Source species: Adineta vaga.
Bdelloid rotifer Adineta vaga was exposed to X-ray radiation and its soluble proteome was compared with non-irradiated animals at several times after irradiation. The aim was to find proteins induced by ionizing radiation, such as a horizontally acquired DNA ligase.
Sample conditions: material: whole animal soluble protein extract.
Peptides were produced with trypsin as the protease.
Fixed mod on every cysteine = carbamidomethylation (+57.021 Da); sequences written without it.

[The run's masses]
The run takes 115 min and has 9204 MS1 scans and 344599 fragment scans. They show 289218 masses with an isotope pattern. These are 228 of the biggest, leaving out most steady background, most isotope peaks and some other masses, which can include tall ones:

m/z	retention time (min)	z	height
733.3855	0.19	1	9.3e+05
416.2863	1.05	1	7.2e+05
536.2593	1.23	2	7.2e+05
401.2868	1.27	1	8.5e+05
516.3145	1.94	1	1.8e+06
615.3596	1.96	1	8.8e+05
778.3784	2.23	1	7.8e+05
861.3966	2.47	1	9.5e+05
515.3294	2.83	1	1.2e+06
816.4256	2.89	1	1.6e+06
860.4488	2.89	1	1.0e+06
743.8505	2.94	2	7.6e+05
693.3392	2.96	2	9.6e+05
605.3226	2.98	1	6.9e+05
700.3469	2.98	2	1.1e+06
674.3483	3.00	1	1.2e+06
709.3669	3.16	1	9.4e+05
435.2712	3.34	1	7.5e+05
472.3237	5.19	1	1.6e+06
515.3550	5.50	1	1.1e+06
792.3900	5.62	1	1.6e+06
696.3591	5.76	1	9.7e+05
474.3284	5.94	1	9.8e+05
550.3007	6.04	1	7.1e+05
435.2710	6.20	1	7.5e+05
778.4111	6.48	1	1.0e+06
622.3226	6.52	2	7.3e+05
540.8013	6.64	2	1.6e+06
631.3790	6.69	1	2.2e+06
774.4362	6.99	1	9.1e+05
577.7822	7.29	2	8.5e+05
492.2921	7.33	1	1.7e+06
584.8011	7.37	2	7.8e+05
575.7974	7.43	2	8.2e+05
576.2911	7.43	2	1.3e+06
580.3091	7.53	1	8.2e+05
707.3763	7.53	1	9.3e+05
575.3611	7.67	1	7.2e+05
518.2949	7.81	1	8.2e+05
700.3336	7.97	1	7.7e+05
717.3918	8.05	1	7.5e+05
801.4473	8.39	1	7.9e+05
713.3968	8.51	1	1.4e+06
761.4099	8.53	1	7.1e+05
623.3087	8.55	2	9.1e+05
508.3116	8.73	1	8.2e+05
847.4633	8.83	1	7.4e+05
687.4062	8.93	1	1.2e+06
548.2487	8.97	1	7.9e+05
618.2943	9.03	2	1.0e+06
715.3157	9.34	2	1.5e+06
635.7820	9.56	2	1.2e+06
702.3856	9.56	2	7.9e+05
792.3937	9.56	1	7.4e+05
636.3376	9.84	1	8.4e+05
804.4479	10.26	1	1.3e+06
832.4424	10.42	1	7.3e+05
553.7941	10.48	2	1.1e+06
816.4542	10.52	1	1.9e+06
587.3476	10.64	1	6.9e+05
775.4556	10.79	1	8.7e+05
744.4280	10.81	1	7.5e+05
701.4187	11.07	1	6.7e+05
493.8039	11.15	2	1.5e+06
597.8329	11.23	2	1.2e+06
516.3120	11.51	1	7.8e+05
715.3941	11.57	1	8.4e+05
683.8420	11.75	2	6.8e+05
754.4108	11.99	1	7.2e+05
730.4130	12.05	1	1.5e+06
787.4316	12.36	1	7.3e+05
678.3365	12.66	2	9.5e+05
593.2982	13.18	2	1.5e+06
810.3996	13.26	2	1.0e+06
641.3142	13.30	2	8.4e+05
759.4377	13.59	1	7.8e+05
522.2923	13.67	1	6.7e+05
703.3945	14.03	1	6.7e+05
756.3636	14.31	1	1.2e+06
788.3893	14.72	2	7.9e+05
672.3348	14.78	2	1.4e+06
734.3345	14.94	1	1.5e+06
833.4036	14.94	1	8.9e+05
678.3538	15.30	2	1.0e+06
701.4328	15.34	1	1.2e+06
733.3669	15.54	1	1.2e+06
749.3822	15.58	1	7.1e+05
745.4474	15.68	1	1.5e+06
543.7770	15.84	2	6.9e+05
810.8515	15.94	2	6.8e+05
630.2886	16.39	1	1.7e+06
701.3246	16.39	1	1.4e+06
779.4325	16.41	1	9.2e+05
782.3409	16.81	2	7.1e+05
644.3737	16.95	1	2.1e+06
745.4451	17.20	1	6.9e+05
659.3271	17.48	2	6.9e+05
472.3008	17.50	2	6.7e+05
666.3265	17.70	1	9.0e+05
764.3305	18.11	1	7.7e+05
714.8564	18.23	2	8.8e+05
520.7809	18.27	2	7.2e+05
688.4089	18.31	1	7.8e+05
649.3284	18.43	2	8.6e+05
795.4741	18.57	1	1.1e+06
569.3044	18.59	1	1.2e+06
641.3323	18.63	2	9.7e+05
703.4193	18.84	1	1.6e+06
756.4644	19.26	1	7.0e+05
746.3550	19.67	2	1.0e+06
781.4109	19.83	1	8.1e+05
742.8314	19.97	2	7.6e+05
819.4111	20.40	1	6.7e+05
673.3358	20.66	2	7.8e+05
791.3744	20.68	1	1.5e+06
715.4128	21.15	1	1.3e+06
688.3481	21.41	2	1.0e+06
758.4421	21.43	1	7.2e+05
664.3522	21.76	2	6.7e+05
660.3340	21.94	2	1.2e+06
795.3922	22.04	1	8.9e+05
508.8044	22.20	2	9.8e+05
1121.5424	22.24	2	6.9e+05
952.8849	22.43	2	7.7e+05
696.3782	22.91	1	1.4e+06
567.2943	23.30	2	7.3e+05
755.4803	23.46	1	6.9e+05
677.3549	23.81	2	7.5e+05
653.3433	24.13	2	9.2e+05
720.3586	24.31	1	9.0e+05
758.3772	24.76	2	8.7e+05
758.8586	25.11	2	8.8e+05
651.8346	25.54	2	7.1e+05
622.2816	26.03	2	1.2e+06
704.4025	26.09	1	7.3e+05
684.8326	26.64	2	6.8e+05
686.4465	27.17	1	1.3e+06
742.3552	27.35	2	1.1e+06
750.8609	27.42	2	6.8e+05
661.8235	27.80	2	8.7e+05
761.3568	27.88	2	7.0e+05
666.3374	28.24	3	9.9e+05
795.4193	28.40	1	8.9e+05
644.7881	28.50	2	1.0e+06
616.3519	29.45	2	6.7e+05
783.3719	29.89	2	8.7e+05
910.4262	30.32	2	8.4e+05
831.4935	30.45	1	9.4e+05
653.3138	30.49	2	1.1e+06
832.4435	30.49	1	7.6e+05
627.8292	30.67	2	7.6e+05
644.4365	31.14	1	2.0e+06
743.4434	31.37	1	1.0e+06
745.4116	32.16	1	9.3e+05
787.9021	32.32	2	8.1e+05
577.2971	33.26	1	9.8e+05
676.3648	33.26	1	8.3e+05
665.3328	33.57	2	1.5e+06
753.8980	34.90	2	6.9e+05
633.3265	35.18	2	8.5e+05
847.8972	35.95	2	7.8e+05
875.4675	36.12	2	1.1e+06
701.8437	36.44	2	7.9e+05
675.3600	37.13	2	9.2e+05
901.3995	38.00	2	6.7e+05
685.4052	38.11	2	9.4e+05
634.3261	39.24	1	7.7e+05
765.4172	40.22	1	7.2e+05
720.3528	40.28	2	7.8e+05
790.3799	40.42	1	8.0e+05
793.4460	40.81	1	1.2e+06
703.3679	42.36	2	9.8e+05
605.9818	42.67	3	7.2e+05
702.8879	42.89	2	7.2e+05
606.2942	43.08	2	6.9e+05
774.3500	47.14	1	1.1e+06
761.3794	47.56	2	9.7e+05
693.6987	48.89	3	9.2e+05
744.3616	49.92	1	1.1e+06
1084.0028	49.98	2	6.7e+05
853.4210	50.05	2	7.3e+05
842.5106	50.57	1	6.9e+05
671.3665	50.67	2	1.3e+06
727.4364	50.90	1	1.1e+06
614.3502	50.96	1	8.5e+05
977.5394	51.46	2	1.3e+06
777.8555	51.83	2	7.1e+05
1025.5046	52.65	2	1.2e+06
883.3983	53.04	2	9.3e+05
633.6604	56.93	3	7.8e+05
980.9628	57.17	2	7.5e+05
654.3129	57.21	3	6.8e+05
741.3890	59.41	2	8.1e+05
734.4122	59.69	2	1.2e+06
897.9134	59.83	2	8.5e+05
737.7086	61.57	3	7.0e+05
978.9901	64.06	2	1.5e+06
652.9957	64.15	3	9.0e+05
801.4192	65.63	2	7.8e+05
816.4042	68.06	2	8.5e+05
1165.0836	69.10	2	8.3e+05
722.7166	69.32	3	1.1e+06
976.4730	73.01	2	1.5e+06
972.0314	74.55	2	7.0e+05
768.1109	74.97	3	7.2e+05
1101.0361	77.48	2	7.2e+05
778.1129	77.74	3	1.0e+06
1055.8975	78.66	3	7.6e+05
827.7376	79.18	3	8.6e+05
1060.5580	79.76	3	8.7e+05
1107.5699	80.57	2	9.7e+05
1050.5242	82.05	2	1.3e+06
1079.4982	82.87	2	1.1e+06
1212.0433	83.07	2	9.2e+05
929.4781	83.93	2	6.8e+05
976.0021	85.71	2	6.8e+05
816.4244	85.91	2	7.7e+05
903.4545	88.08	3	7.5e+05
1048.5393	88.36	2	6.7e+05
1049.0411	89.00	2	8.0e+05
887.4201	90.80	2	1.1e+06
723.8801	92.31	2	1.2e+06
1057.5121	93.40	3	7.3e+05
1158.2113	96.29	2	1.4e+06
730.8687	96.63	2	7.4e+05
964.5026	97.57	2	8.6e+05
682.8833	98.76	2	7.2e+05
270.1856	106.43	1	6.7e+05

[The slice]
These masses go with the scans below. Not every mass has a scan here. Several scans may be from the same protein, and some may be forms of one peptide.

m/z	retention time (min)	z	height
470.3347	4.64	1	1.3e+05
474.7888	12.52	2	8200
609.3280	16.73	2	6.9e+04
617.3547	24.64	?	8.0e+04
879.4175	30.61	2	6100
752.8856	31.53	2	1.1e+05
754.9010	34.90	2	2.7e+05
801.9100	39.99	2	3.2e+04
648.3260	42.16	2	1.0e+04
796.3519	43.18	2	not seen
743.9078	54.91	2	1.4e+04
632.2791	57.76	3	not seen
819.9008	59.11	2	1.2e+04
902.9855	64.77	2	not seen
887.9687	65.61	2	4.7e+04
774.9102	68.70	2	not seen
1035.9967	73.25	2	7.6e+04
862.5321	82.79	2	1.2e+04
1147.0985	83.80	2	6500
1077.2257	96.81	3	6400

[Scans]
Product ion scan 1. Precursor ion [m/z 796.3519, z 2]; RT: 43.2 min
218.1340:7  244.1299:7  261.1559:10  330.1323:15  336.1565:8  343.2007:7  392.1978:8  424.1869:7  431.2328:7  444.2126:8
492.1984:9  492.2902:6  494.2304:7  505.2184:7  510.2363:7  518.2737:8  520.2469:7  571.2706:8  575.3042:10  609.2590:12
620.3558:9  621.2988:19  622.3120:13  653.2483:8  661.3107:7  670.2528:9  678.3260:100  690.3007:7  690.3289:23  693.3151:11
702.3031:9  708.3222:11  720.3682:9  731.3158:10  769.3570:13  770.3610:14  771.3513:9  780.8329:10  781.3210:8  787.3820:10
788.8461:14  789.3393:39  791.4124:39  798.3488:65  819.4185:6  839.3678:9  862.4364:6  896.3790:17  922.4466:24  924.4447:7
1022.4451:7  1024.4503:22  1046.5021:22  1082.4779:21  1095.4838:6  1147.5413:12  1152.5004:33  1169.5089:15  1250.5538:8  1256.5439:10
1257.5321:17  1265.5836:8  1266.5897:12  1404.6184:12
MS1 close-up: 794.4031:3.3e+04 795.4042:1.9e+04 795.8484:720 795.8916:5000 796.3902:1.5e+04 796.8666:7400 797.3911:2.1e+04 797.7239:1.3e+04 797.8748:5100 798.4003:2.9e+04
Best match: STFSSCMLGTQMNK
Certainty: 99%
Competing matches: none
Marked peaks: 244.13 is y2-NH3 | 261.16 is y2 | 336.16 is b3 | 392.20 is y3 | 492.20 is int(SCML) | 520.25 is y4 | 621.30 is y5 | 670.25 is b6 | 678.33 is y6 | 693.32 is y12-H2O(2+) | 702.30 is y12(2+) | 791.41 is y7 | 896.38 is b8-H2O | 922.45 is y8 | 1082.48 is y9 | 1152.50 is y10-NH3 | 1169.51 is y10 | 1256.54 is y11

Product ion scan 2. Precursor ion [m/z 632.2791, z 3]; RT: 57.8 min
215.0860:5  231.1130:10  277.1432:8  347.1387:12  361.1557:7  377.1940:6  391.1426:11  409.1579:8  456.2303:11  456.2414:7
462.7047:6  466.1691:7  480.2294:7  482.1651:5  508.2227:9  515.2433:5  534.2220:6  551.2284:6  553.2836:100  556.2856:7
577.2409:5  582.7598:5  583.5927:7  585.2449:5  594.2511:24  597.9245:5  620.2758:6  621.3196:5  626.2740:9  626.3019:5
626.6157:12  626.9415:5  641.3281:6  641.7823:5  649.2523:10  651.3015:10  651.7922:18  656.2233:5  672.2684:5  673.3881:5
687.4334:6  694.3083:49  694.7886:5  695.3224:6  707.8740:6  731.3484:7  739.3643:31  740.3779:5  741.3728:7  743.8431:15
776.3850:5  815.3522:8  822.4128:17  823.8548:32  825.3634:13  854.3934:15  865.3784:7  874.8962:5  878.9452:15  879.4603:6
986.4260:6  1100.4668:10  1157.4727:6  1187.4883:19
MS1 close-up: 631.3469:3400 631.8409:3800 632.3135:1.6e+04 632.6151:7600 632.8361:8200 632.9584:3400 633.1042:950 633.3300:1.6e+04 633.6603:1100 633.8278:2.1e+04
Best match: FTCMSVSDIDWPSHGR
Certainty: 90%
Competing matches: none
Marked peaks: 231.11 is b2-H2O | 277.14 is y5(2+) | 391.14 is b3-H2O | 409.16 is b3 | 456.23 is y4 | 553.28 is y5 | 626.27 is precursor-H2O(3+) | 626.30 is y11-NH3(2+) | 739.36 is y6 | 743.84 is y13(2+) | 815.35 is y14-NH3(2+) | 823.85 is y14(2+) | 854.39 is y7 | 865.38 is y15-H2O(2+)

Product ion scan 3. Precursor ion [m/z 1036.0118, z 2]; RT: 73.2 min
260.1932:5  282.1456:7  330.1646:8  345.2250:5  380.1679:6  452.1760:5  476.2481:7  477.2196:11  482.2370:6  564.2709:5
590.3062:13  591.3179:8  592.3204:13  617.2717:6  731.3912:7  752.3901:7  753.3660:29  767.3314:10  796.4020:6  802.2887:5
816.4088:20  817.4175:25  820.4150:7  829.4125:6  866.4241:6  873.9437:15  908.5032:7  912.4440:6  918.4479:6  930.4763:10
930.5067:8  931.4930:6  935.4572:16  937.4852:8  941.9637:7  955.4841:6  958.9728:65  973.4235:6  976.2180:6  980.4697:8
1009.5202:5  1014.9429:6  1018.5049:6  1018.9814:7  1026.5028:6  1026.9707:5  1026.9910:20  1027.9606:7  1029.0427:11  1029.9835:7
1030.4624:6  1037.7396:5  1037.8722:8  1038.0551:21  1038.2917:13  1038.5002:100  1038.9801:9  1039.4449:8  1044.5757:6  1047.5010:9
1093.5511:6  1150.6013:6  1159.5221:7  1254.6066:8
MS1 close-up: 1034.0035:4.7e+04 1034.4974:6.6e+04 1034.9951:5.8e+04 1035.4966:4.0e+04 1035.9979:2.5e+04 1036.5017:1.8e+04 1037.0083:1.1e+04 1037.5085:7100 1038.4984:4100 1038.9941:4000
Best match: unknown

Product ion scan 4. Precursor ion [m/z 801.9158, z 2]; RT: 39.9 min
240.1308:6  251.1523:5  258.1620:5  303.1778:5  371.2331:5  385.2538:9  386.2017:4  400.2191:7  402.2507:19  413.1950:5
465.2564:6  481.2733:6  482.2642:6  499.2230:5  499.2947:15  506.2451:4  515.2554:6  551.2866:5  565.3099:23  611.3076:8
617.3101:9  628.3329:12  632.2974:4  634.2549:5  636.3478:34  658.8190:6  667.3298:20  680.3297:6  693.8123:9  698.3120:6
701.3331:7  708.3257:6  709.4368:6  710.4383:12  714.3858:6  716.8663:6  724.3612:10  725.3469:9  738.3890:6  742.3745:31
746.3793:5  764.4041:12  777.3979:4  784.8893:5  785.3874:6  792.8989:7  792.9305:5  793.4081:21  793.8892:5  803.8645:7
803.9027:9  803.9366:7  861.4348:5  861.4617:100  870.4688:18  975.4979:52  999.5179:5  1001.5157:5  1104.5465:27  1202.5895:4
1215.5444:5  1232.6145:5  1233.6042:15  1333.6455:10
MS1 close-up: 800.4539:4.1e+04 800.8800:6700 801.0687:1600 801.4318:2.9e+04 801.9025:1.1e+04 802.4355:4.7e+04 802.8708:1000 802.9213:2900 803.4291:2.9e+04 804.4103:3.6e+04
Best match: LGVTQENPQAYVQR
Certainty: 99%
Competing matches: none
Marked peaks: 303.18 is y2 | 371.23 is b4 | 386.20 is int(GVTQ) | 402.25 is y3 | 481.27 is b5-H2O | 482.26 is b5-NH3 | 499.29 is b5 | 565.31 is y4 | 611.31 is b6-NH3 | 628.33 is b6 | 636.35 is y5 | 658.82 is y11-NH3(2+) | 667.33 is y11(2+) | 716.87 is y12(2+) | 724.36 is b7-H2O | 725.35 is b7-NH3 | 742.37 is b7 | 764.40 is y6 | 793.41 is precursor-NH3(2+) | 861.46 is y7 | 975.50 is y8 | 1104.55 is y9 | 1232.61 is y10 | 1333.65 is y11

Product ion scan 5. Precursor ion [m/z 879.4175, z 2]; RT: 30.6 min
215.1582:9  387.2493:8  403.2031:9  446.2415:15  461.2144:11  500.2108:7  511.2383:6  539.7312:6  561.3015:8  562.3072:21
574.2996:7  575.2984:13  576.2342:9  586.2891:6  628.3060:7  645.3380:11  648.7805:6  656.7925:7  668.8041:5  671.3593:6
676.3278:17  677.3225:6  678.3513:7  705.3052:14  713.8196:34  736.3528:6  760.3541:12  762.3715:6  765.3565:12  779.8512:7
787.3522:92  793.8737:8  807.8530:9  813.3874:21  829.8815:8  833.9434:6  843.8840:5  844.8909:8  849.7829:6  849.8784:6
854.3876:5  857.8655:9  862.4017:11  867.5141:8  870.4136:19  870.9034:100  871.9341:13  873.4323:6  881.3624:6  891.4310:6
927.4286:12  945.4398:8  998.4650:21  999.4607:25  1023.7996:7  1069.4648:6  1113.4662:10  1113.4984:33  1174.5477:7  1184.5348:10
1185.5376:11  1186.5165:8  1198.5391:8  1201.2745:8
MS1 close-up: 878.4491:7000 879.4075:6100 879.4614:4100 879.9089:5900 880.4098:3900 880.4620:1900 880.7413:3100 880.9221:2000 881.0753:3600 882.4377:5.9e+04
Best match: AIFNQADANHDGTIDR
Certainty: 99%
Competing matches: none
Marked peaks: 446.24 is b4 | 461.21 is int(FNQA) | 561.30 is y5 | 574.30 is b5 | 628.31 is b6-NH3 | 645.34 is b6 | 656.79 is y12(2+) | 676.33 is y6 | 705.31 is y13-NH3(2+) | 713.82 is y13(2+) | 760.35 is b7 | 787.35 is y14(2+) | 813.39 is y7 | 843.88 is y15(2+) | 870.41 is precursor-H2O(2+) | 870.90 is precursor-NH3(2+) | 927.43 is y8 | 945.44 is b9 | 998.47 is y9 | 999.46 is y9 isotope | 1113.50 is y10 | 1184.53 is y11 | 1185.54 is y11 isotope

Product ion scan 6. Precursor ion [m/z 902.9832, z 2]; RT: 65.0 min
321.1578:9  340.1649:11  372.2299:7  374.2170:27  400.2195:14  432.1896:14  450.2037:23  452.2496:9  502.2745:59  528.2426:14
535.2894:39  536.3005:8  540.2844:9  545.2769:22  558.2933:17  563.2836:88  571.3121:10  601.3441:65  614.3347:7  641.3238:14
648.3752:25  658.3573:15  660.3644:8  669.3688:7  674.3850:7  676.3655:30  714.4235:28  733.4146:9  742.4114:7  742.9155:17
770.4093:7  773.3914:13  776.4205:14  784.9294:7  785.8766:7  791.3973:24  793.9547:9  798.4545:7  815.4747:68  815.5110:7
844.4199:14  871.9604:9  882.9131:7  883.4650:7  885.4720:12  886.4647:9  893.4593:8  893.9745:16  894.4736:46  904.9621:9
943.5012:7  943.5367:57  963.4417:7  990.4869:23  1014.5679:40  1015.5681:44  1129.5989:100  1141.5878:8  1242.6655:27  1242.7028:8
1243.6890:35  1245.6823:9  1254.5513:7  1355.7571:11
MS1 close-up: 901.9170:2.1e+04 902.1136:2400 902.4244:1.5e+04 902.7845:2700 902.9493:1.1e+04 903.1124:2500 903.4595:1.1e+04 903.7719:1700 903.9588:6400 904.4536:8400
Best match: YGTQLLDAQTLVQQAR
Certainty: 99%
Competing matches: none
Marked peaks: 374.22 is y3 | 400.22 is int(GTQL) | 432.19 is b4-H2O | 450.20 is b4 | 502.27 is y4 | 535.29 is a5 | 545.28 is b5-H2O | 563.28 is b5 | 601.34 is y5 | 648.38 is a6 | 658.36 is b6-H2O | 669.37 is y12-H2O(2+) | 676.37 is b6 | 714.42 is y6 | 733.41 is y13-H2O(2+) | 742.41 is y13(2+) | 773.39 is b7-H2O | 791.40 is b7 | 798.45 is y7-NH3 | 815.47 is y7 | 844.42 is b8-H2O | 893.97 is precursor-H2O(2+) | 894.47 is precursor-NH3(2+) | 943.54 is y8 | 990.49 is b9 | 1014.57 is y9 | 1015.57 is y9 isotope | 1129.60 is y10 | 1242.67 is y11 | 1355.76 is y12

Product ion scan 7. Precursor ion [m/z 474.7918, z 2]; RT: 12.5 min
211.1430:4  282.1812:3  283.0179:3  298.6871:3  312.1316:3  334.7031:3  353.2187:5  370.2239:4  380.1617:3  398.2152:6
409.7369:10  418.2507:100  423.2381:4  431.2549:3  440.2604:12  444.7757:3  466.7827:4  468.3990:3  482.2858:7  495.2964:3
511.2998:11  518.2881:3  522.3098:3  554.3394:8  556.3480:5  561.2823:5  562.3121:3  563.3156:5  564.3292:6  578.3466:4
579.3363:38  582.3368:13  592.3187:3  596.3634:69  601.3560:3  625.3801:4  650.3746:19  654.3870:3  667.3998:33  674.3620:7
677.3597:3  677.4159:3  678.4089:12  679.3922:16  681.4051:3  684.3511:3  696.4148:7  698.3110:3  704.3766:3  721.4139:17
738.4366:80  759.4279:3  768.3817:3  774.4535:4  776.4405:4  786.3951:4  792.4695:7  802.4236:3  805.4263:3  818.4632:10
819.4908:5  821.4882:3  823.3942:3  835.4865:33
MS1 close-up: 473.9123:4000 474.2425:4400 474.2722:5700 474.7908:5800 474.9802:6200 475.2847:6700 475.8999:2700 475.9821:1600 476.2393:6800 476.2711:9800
Best match: LPAAPARPR
Certainty: 99%
Competing matches: none
Marked peaks: 211.14 is b2 | 282.18 is b3 | 298.69 is y5(2+) | 353.22 is b4 | 409.74 is y8-NH3(2+) | 418.25 is y8(2+) | 482.29 is y4-NH3 | 564.33 is int(PAAPAR) | 579.34 is y5-NH3 | 596.36 is y5 | 650.37 is y6-NH3 | 667.40 is y6 | 677.42 is b7 | 721.41 is y7-NH3 | 738.44 is y7 | 774.45 is b8 | 818.46 is y8-NH3 | 835.49 is y8

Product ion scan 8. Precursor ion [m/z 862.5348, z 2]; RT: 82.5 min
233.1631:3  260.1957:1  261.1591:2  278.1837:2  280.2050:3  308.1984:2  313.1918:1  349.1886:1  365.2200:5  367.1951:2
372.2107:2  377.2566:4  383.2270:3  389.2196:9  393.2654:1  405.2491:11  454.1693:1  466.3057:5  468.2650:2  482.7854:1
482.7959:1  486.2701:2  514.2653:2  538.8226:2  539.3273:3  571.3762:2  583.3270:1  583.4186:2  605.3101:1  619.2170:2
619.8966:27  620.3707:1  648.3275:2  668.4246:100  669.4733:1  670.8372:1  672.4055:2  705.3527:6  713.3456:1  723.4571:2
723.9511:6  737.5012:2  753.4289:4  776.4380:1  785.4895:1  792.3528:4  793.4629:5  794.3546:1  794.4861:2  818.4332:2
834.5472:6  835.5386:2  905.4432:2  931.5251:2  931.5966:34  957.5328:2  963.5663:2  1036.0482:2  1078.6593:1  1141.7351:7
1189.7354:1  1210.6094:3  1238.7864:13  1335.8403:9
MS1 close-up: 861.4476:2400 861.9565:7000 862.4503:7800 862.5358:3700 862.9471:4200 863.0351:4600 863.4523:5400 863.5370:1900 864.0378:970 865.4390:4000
Best match: FLQPPPIPPPGPLIIK
Certainty: 99%
Competing matches: none
Marked peaks: 233.16 is a2 | 260.20 is y2 | 261.16 is b2 | 308.20 is int(PPI) | 349.19 is int(PPPG) | 365.22 is int(PGPL) | 389.22 is b3 | 405.25 is int(PPPI) | 466.31 is y9(2+) | 468.27 is b4-H2O | 486.27 is b4 | 571.38 is y11(2+) | 583.33 is b5 | 583.42 is y5 | 619.90 is y12(2+) | 668.42 is y13(2+) | 723.95 is y14-NH3(2+) | 737.50 is y7 | 776.44 is b7-NH3 | 793.46 is b7 | 834.55 is y8 | 931.60 is y9 | 1141.74 is y11 | 1238.79 is y12 | 1335.84 is y13

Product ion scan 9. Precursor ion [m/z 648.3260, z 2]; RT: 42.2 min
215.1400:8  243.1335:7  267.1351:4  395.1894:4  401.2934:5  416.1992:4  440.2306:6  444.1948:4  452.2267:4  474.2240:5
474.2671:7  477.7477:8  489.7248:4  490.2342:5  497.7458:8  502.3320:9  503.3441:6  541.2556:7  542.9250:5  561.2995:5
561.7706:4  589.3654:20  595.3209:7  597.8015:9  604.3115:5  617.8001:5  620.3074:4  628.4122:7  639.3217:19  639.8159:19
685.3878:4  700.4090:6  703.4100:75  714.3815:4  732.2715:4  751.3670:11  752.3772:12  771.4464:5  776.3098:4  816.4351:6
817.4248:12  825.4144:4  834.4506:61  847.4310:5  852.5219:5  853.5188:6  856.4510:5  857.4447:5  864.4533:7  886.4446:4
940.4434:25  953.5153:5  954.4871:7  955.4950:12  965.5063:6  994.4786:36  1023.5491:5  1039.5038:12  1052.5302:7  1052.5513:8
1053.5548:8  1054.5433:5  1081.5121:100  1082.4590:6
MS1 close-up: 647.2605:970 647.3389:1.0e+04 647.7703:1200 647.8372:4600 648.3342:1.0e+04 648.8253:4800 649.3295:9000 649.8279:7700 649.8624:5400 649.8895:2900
Best match: TLSCMNSTLIR
Certainty: 99%
Competing matches: none
Marked peaks: 215.14 is b2 | 444.19 is b4-H2O | 497.75 is y8(2+) | 502.33 is y4 | 541.26 is y9(2+) | 589.37 is y5 | 597.80 is y10(2+) | 639.32 is precursor-H2O(2+) | 639.82 is precursor-NH3(2+) | 703.41 is y6 | 776.31 is b7-H2O | 816.44 is y7-H2O | 817.42 is y7-NH3 | 834.45 is y7 | 994.48 is y8 | 1081.51 is y9
Likely also present: LESTLNYGLER, 2+, precursor 647.84. Ions: 243.13 is b2 | 474.27 is y4 | 864.45 is y7 | 965.51 is y8 | 1052.53 is y9

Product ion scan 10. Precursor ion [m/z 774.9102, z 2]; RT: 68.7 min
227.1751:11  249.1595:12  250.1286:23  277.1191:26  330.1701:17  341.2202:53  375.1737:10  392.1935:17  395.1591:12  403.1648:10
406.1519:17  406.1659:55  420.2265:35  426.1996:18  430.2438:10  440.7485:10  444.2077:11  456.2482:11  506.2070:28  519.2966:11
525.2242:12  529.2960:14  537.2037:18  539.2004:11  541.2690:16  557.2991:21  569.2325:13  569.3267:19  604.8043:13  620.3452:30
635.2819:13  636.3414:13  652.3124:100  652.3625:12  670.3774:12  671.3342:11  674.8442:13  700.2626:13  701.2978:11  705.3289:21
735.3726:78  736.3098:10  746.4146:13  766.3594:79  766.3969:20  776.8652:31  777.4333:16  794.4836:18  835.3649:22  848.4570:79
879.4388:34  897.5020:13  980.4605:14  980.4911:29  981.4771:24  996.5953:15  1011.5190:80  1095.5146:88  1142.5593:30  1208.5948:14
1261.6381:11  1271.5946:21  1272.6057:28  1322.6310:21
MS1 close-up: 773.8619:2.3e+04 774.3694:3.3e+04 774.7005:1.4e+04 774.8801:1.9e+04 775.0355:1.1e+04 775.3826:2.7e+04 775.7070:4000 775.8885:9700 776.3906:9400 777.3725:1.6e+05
Best match: IINIDTLNPYMNK
Certainty: 99%
Competing matches: none
Marked peaks: 227.18 is b2 | 341.22 is b3 | 375.17 is y3-NH3 | 392.19 is y3 | 444.21 is int(NIDT) | 456.25 is int(INID) | 506.21 is int(NPYM) | 569.33 is b5 | 604.80 is y10(2+) | 635.28 is y5-NH3 | 652.31 is y5 | 652.36 is b6-H2O | 670.38 is b6 | 766.36 is y6 | 766.40 is precursor-NH3(2+) | 879.44 is y7 | 897.50 is b8 | 980.49 is y8 | 1095.51 is y9 | 1208.59 is y10 | 1322.63 is y11
Likely also present: FEEMYLDTVCLK, 2+, precursor 774.36. Ions: 277.12 is b2 | 420.23 is y3 | 519.30 is y4 | 537.20 is b4 | 620.35 is y5 | 700.26 is b5 | 735.37 is y6 | 848.46 is y7 | 1011.52 is y8 | 1142.56 is y9 | 1271.59 is y10

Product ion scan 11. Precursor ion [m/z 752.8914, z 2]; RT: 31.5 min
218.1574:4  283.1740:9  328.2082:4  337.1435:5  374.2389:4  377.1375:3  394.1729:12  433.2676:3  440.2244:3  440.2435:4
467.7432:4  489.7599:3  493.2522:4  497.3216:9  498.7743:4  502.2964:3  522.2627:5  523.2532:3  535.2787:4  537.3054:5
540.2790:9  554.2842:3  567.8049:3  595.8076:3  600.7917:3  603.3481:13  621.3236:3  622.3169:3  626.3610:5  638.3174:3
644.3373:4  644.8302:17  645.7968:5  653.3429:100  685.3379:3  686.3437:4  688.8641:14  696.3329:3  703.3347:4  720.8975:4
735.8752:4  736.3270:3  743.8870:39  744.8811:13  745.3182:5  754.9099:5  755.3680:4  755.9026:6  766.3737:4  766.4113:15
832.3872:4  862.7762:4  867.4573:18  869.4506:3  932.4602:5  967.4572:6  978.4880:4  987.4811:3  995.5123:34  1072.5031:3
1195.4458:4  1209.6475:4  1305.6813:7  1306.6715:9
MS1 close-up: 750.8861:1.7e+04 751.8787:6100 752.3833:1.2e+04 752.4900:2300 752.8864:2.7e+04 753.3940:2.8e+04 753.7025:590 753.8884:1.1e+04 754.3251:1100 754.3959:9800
Best match: QAPGGVQTYTQNIK
Certainty: 99%
Competing matches: none
Marked peaks: 374.24 is y3 | 394.17 is b5-NH3 | 502.30 is y4 | 540.28 is int(PGGVQT) | 595.81 is y11-H2O(2+) | 603.35 is y5 | 638.32 is b7 | 644.34 is y12-H2O(2+) | 644.83 is y12-NH3(2+) | 653.34 is y12(2+) | 688.86 is y13(2+) | 743.89 is precursor-H2O(2+) | 766.41 is y6 | 867.46 is y7 | 978.49 is y8-NH3 | 995.51 is y8 | 1305.68 is y12

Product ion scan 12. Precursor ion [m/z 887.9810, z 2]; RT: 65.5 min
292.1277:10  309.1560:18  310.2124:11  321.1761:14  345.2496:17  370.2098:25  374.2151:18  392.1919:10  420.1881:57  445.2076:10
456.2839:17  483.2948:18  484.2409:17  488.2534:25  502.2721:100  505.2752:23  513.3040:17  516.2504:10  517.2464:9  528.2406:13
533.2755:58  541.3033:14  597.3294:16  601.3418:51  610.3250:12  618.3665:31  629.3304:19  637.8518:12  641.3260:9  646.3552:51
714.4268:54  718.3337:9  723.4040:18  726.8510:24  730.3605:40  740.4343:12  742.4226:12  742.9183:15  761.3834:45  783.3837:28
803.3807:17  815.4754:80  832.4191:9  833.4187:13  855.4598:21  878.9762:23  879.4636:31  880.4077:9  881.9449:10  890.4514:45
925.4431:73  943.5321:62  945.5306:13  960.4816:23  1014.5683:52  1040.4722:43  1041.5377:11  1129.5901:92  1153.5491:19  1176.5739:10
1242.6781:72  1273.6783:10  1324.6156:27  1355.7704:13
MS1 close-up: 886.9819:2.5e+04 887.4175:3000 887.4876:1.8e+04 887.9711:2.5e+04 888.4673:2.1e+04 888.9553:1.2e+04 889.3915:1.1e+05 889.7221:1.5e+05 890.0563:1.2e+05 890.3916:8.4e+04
Best match: YGAQLLDAQTLVQQAR
Certainty: 99%
Competing matches: none
Marked peaks: 292.13 is b3 | 370.21 is int(GAQL) | 374.22 is y3 | 392.19 is a4 | 420.19 is b4 | 502.27 is y4 | 505.28 is a5 | 516.25 is b5-NH3 | 533.28 is b5 | 601.34 is y5 | 629.33 is b6-NH3 | 646.36 is b6 | 714.43 is y6 | 742.42 is y13(2+) | 742.92 is y13(2+) isotope | 761.38 is b7 | 815.48 is y7 | 832.42 is b8 | 878.98 is precursor-H2O(2+) | 879.46 is precursor-NH3(2+) | 943.53 is y8 | 960.48 is b9 | 1014.57 is y9 | 1129.59 is y10 | 1242.68 is y11 | 1273.68 is b12 | 1355.77 is y12

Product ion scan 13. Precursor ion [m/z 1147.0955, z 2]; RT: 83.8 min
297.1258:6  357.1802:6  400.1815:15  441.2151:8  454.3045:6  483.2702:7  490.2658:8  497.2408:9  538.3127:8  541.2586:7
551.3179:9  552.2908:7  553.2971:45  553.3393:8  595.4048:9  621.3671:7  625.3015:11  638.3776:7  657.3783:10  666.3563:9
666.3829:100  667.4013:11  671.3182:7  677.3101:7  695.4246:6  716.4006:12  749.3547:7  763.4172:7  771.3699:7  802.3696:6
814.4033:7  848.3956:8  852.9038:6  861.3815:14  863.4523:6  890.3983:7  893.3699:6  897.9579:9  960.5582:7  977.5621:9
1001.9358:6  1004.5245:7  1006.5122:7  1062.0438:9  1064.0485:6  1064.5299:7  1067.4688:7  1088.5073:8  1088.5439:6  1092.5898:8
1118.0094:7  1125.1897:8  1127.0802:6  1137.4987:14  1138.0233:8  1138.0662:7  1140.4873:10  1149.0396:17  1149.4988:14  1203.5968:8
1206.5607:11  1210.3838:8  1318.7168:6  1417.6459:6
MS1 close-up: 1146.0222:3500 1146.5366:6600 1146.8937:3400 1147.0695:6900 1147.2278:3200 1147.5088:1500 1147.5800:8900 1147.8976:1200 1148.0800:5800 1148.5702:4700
Best match: IGDPVALPLTDIINNNGAS[+27.9949]TNR
Certainty: 20%
Competing matches: IGDPVALPLTDIINNNGAST[+27.9949]NR (15%)
Same sequence; the site is what is uncertain.
Marked peaks (top candidate): 553.30 is b6 | 666.38 is b7 | 814.40 is y15(2+) | 861.38 is y8 | 897.96 is y17-NH3(2+) | 977.56 is b10 | 1004.52 is y19(2+) | 1062.04 is y20(2+) | 1088.51 is y10 | 1092.59 is b11 | 1417.65 is y13

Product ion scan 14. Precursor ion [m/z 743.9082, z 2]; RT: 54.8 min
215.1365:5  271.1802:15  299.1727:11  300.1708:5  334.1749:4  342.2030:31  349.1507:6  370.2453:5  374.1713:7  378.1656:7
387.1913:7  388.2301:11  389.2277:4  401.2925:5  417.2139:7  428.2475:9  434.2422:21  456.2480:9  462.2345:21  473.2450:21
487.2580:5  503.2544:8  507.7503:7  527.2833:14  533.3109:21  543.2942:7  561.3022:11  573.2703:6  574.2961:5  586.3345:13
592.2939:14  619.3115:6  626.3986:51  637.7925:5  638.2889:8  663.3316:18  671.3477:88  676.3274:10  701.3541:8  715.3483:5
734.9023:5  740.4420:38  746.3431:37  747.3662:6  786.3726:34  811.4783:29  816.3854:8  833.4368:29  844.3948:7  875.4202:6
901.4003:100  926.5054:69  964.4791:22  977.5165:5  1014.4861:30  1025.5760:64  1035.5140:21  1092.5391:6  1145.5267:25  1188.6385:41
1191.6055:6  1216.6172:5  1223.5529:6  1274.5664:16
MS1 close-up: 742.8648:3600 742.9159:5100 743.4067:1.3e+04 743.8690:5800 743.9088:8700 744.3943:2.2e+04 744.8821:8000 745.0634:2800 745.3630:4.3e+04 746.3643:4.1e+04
Best match: GAGLYVDANPQIIR
Certainty: 99%
Competing matches: none
Marked peaks: 271.18 is y2-NH3 | 299.17 is b4 | 334.17 is int(GLY) | 378.17 is int(YVD) | 434.24 is a5 | 462.23 is b5 | 533.31 is a6 | 543.29 is b6-H2O | 561.30 is b6 | 626.40 is y5 | 676.33 is b7 | 734.90 is precursor-H2O(2+) | 740.44 is y6 | 747.37 is b8 | 811.48 is y7 | 926.51 is y8 | 1025.58 is y9 | 1188.64 is y10
Likely also present: VIEMIDDPADNVR, 2+, precursor 743.87. Ions: 342.20 is b3 | 388.23 is y3 | 473.25 is b4 | 503.25 is y4 | 574.30 is y5 | 671.35 is y6 | 701.35 is b6 | 786.37 is y7 | 816.39 is b7 | 901.40 is y8 | 1014.49 is y9 | 1145.53 is y10 | 1274.57 is y11

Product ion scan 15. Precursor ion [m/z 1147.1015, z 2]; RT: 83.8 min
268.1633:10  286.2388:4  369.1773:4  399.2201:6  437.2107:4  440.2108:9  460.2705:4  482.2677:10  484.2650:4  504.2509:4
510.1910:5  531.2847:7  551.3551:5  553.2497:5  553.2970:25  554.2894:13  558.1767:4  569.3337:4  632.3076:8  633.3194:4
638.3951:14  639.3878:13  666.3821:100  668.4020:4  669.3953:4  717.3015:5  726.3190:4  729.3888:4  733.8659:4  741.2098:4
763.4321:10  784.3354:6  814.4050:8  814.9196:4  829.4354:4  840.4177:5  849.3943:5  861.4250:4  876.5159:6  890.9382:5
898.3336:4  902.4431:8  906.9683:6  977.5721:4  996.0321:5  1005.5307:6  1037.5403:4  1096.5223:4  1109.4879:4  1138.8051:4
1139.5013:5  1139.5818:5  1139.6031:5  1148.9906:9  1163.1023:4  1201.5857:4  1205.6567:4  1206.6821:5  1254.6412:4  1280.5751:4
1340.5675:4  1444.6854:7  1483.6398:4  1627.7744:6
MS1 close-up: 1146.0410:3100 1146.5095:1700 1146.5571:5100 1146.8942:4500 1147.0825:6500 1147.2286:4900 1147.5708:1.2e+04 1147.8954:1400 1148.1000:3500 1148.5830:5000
Best match: IGDPVALPLTDIINNNGAS[+27.9949]TNR
Certainty: 20%
Competing matches: IGDPVALPLTDIINNNGAST[+27.9949]NR (15%)
Same sequence; the site is what is uncertain.
Marked peaks (top candidate): 268.16 is int(PVA) | 369.18 is int(GDPV) | 482.27 is b5 | 553.30 is b6 | 666.38 is b7 | 763.43 is b8 | 814.41 is y15(2+) | 876.52 is b9 | 977.57 is b10 | 1201.59 is y11 | 1205.66 is b12 | 1627.77 is y15

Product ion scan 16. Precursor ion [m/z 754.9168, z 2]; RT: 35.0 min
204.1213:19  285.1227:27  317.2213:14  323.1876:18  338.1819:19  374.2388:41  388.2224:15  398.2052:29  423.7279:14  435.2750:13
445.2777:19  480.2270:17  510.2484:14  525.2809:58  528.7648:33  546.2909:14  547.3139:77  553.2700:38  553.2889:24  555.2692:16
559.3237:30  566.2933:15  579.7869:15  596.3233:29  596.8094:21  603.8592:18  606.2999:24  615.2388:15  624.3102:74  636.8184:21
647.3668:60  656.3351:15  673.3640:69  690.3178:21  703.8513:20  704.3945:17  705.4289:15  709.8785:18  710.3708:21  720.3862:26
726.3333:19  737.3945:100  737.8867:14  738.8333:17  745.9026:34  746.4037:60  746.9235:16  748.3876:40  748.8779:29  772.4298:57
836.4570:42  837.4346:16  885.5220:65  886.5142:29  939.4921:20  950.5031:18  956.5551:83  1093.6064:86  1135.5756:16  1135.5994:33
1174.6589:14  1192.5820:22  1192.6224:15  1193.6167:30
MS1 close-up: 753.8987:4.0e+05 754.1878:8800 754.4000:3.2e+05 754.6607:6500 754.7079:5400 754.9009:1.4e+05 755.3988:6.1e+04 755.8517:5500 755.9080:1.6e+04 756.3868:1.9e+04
Best match: TNSLHALVNNAGIGK
Certainty: 99%
Competing matches: none
Marked peaks: 285.12 is b3-H2O | 317.22 is y3 | 338.18 is int(SLH) | 374.24 is y4 | 398.21 is b4-H2O | 435.28 is int(LHAL) | 445.28 is y5 | 525.28 is a5 | 547.31 is y11(2+) | 553.27 is b5 | 559.32 is y6 | 596.81 is b12(2+) | 603.86 is y12(2+) | 606.30 is b6-H2O | 624.31 is b6 | 647.37 is y13(2+) | 656.34 is y7-NH3 | 673.36 is y7 | 704.39 is y14(2+) | 737.39 is b7 | 745.90 is precursor-H2O(2+) | 746.40 is precursor-NH3(2+) | 772.43 is y8 | 836.46 is b8 | 885.52 is y9 | 950.50 is b9 | 956.56 is y10 | 1093.61 is y11 | 1135.58 is b11 | 1192.62 is b12

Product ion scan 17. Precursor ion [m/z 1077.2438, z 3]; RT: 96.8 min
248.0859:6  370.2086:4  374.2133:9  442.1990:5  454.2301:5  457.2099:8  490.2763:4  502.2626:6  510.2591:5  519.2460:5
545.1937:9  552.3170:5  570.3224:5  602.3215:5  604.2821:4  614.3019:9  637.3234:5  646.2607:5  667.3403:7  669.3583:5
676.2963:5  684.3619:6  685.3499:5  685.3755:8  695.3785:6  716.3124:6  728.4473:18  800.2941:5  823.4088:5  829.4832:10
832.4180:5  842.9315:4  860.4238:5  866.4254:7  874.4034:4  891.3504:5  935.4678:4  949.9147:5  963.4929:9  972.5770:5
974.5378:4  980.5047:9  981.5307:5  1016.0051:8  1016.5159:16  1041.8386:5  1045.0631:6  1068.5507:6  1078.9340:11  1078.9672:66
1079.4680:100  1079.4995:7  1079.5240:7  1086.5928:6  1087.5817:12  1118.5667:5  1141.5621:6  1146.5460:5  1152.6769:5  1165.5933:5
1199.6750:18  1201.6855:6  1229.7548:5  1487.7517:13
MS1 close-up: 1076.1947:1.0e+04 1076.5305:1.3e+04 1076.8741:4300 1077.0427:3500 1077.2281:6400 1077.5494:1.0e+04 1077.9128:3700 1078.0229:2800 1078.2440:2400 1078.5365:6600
Best match: LGVTQANPQAYVQQYGAQLLDAATLLQQAR
Certainty: 90%
Competing matches: none
Marked peaks: 374.21 is y3 | 552.32 is b6-H2O | 570.32 is b6 | 667.34 is b7-NH3 | 684.36 is b7 | 728.45 is y6 | 829.48 is y7 | 963.49 is b10-NH3 | 980.50 is b10 | 1086.59 is y10 | 1199.68 is y11

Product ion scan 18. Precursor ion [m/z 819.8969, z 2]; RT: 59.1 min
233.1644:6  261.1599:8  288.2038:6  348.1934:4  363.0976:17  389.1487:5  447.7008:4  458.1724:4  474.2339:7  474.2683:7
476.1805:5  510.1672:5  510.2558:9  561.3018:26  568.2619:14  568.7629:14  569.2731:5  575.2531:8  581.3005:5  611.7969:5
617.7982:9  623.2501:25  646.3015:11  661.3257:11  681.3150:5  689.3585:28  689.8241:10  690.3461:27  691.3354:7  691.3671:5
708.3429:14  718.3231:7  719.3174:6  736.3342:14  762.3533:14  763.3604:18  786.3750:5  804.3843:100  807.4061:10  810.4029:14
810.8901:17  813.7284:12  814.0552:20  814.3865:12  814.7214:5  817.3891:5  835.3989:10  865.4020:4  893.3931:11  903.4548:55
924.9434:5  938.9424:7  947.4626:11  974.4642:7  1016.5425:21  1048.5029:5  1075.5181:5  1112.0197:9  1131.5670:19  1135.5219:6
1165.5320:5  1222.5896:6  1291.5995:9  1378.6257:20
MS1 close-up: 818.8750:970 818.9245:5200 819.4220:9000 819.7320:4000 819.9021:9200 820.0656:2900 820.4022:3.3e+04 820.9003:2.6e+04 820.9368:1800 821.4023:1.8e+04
Best match: LFSCDLVDQSGEIR
Certainty: 99%
Competing matches: none
Marked peaks: 233.16 is a2 | 261.16 is b2 | 288.20 is y2 | 348.19 is b3 | 363.10 is int(SCD) | 389.15 is int(CDL) | 474.27 is y4 | 476.18 is int(SCDL) | 510.17 is int(FSCD) | 561.30 is y5 | 623.25 is b5 | 646.30 is y11(2+) | 681.32 is y12-NH3(2+) | 689.36 is y6 | 689.82 is y12(2+) | 708.34 is a6 | 718.32 is b6-H2O | 736.33 is b6 | 763.36 is y13(2+) | 786.38 is y7-H2O | 804.38 is y7 | 807.41 is a7 | 810.89 is precursor-H2O(2+) | 817.39 is b7-H2O | 835.40 is b7 | 903.45 is y8 | 1016.54 is y9 | 1131.57 is y10 | 1165.53 is b10 | 1291.60 is y11 | 1378.63 is y12

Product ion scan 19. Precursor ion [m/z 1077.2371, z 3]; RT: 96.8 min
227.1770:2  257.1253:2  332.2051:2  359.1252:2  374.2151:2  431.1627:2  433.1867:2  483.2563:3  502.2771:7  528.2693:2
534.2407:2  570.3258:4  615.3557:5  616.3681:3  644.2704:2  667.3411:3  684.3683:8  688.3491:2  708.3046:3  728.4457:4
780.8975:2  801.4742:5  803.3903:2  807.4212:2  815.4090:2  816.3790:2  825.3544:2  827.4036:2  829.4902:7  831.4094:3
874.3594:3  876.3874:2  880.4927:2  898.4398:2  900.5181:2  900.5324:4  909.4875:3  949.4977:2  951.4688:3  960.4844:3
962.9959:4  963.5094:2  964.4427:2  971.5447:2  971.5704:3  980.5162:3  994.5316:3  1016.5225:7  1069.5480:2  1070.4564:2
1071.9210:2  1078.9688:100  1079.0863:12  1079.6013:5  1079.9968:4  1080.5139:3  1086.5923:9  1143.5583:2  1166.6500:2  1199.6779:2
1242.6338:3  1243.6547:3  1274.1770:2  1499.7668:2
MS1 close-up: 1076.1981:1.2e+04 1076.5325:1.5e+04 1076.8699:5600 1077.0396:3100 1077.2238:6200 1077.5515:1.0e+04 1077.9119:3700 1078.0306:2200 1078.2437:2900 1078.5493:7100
Same precursor as scan 17 and at about the same time. Shared peaks include scan 17's b6, b7, b10, y3, y6, y7, y10 and y11.
Best match: LGVTQANPQAYVQQYGAQLLDAATLLQQAR
Certainty: 99%
Competing matches: none
Marked peaks: 257.13 is int(GAQ) | 374.22 is y3 | 502.28 is y4 | 570.33 is b6 | 615.36 is y5 | 667.34 is b7-NH3 | 684.37 is b7 | 728.45 is y6 | 829.49 is y7 | 900.53 is y8 | 909.49 is b9 | 971.57 is y9 | 980.52 is b10 | 994.53 is y18(2+) | 1069.55 is y10-NH3 | 1086.59 is y10 | 1199.68 is y11 | 1242.63 is b12

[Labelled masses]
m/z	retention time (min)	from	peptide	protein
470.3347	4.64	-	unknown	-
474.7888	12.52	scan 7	LPAAPARPR	EF-hand domain-containing protein (A0A813MKB4)
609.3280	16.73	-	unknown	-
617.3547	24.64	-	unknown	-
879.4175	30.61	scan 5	AIFNQADANHDGTIDR	a variant or close relative of EF-hand domain-containing protein (A0A813MKB4)
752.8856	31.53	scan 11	QAPGGVQTYTQNIK	EF-hand domain-containing protein (A0A813MKB4)
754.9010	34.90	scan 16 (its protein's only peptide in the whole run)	TNSLHALVNNAGIGK	P-type Ca(2+) transporter (A0A814LFM4) (rests on one peptide)
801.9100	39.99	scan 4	LGVTQENPQAYVQR	EF-hand domain-containing protein (A0A813MKB4)
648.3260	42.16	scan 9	TLSCMNSTLIR	Replication protein A subunit (A0A814BDY3)
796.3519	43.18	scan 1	STFSSCMLGTQMNK	Replication protein A subunit (A0A814BDY3)
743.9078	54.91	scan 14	GAGLYVDANPQIIR	EF-hand domain-containing protein (A0A813MKB4)
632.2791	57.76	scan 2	FTCMSVSDIDWPSHGR	Replication protein A subunit (A0A814BDY3)
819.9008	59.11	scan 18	LFSCDLVDQSGEIR	Replication protein A subunit (A0A814BDY3)
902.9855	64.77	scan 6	YGTQLLDAQTLVQQAR	a variant or close relative of EF-hand domain-containing protein (A0A813MKB4)
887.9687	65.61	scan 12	YGAQLLDAQTLVQQAR	EF-hand domain-containing protein (A0A813MKB4)
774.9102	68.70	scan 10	IINIDTLNPYMNK	Replication protein A subunit (A0A814BDY3)
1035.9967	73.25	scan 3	unknown	-
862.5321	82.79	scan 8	FLQPPPIPPPGPLIIK	EF-hand domain-containing protein (A0A813MKB4)
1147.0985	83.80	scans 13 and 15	IGDPVALPLTDIINNNGAS[+27.9949]TNR (only a guess)	Replication protein A subunit (A0A814BDY3), if the peptide is right
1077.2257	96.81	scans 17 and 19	LGVTQANPQAYVQQYGAQLLDAATLLQQAR	a variant or close relative of EF-hand domain-containing protein (A0A813MKB4)

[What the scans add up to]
- Scans 1, 2, 9, 10 and 18: 5 peptides of Replication protein A subunit (XAT740_LOCUS9366, A0A814BDY3, Adineta ricciae). These scans cover residues 56-69, 204-216, 241-254, 411-421 and 610-625 of its 639 residues. Scans 13 and 15 may belong here too.
- Scans 4, 5, 6, 7, 8, 11, 12, 14, 17 and 19: 9 peptides of EF-hand domain-containing protein (EDS130_LOCUS709, A0A813MKB4, Adineta ricciae) or of its close relatives.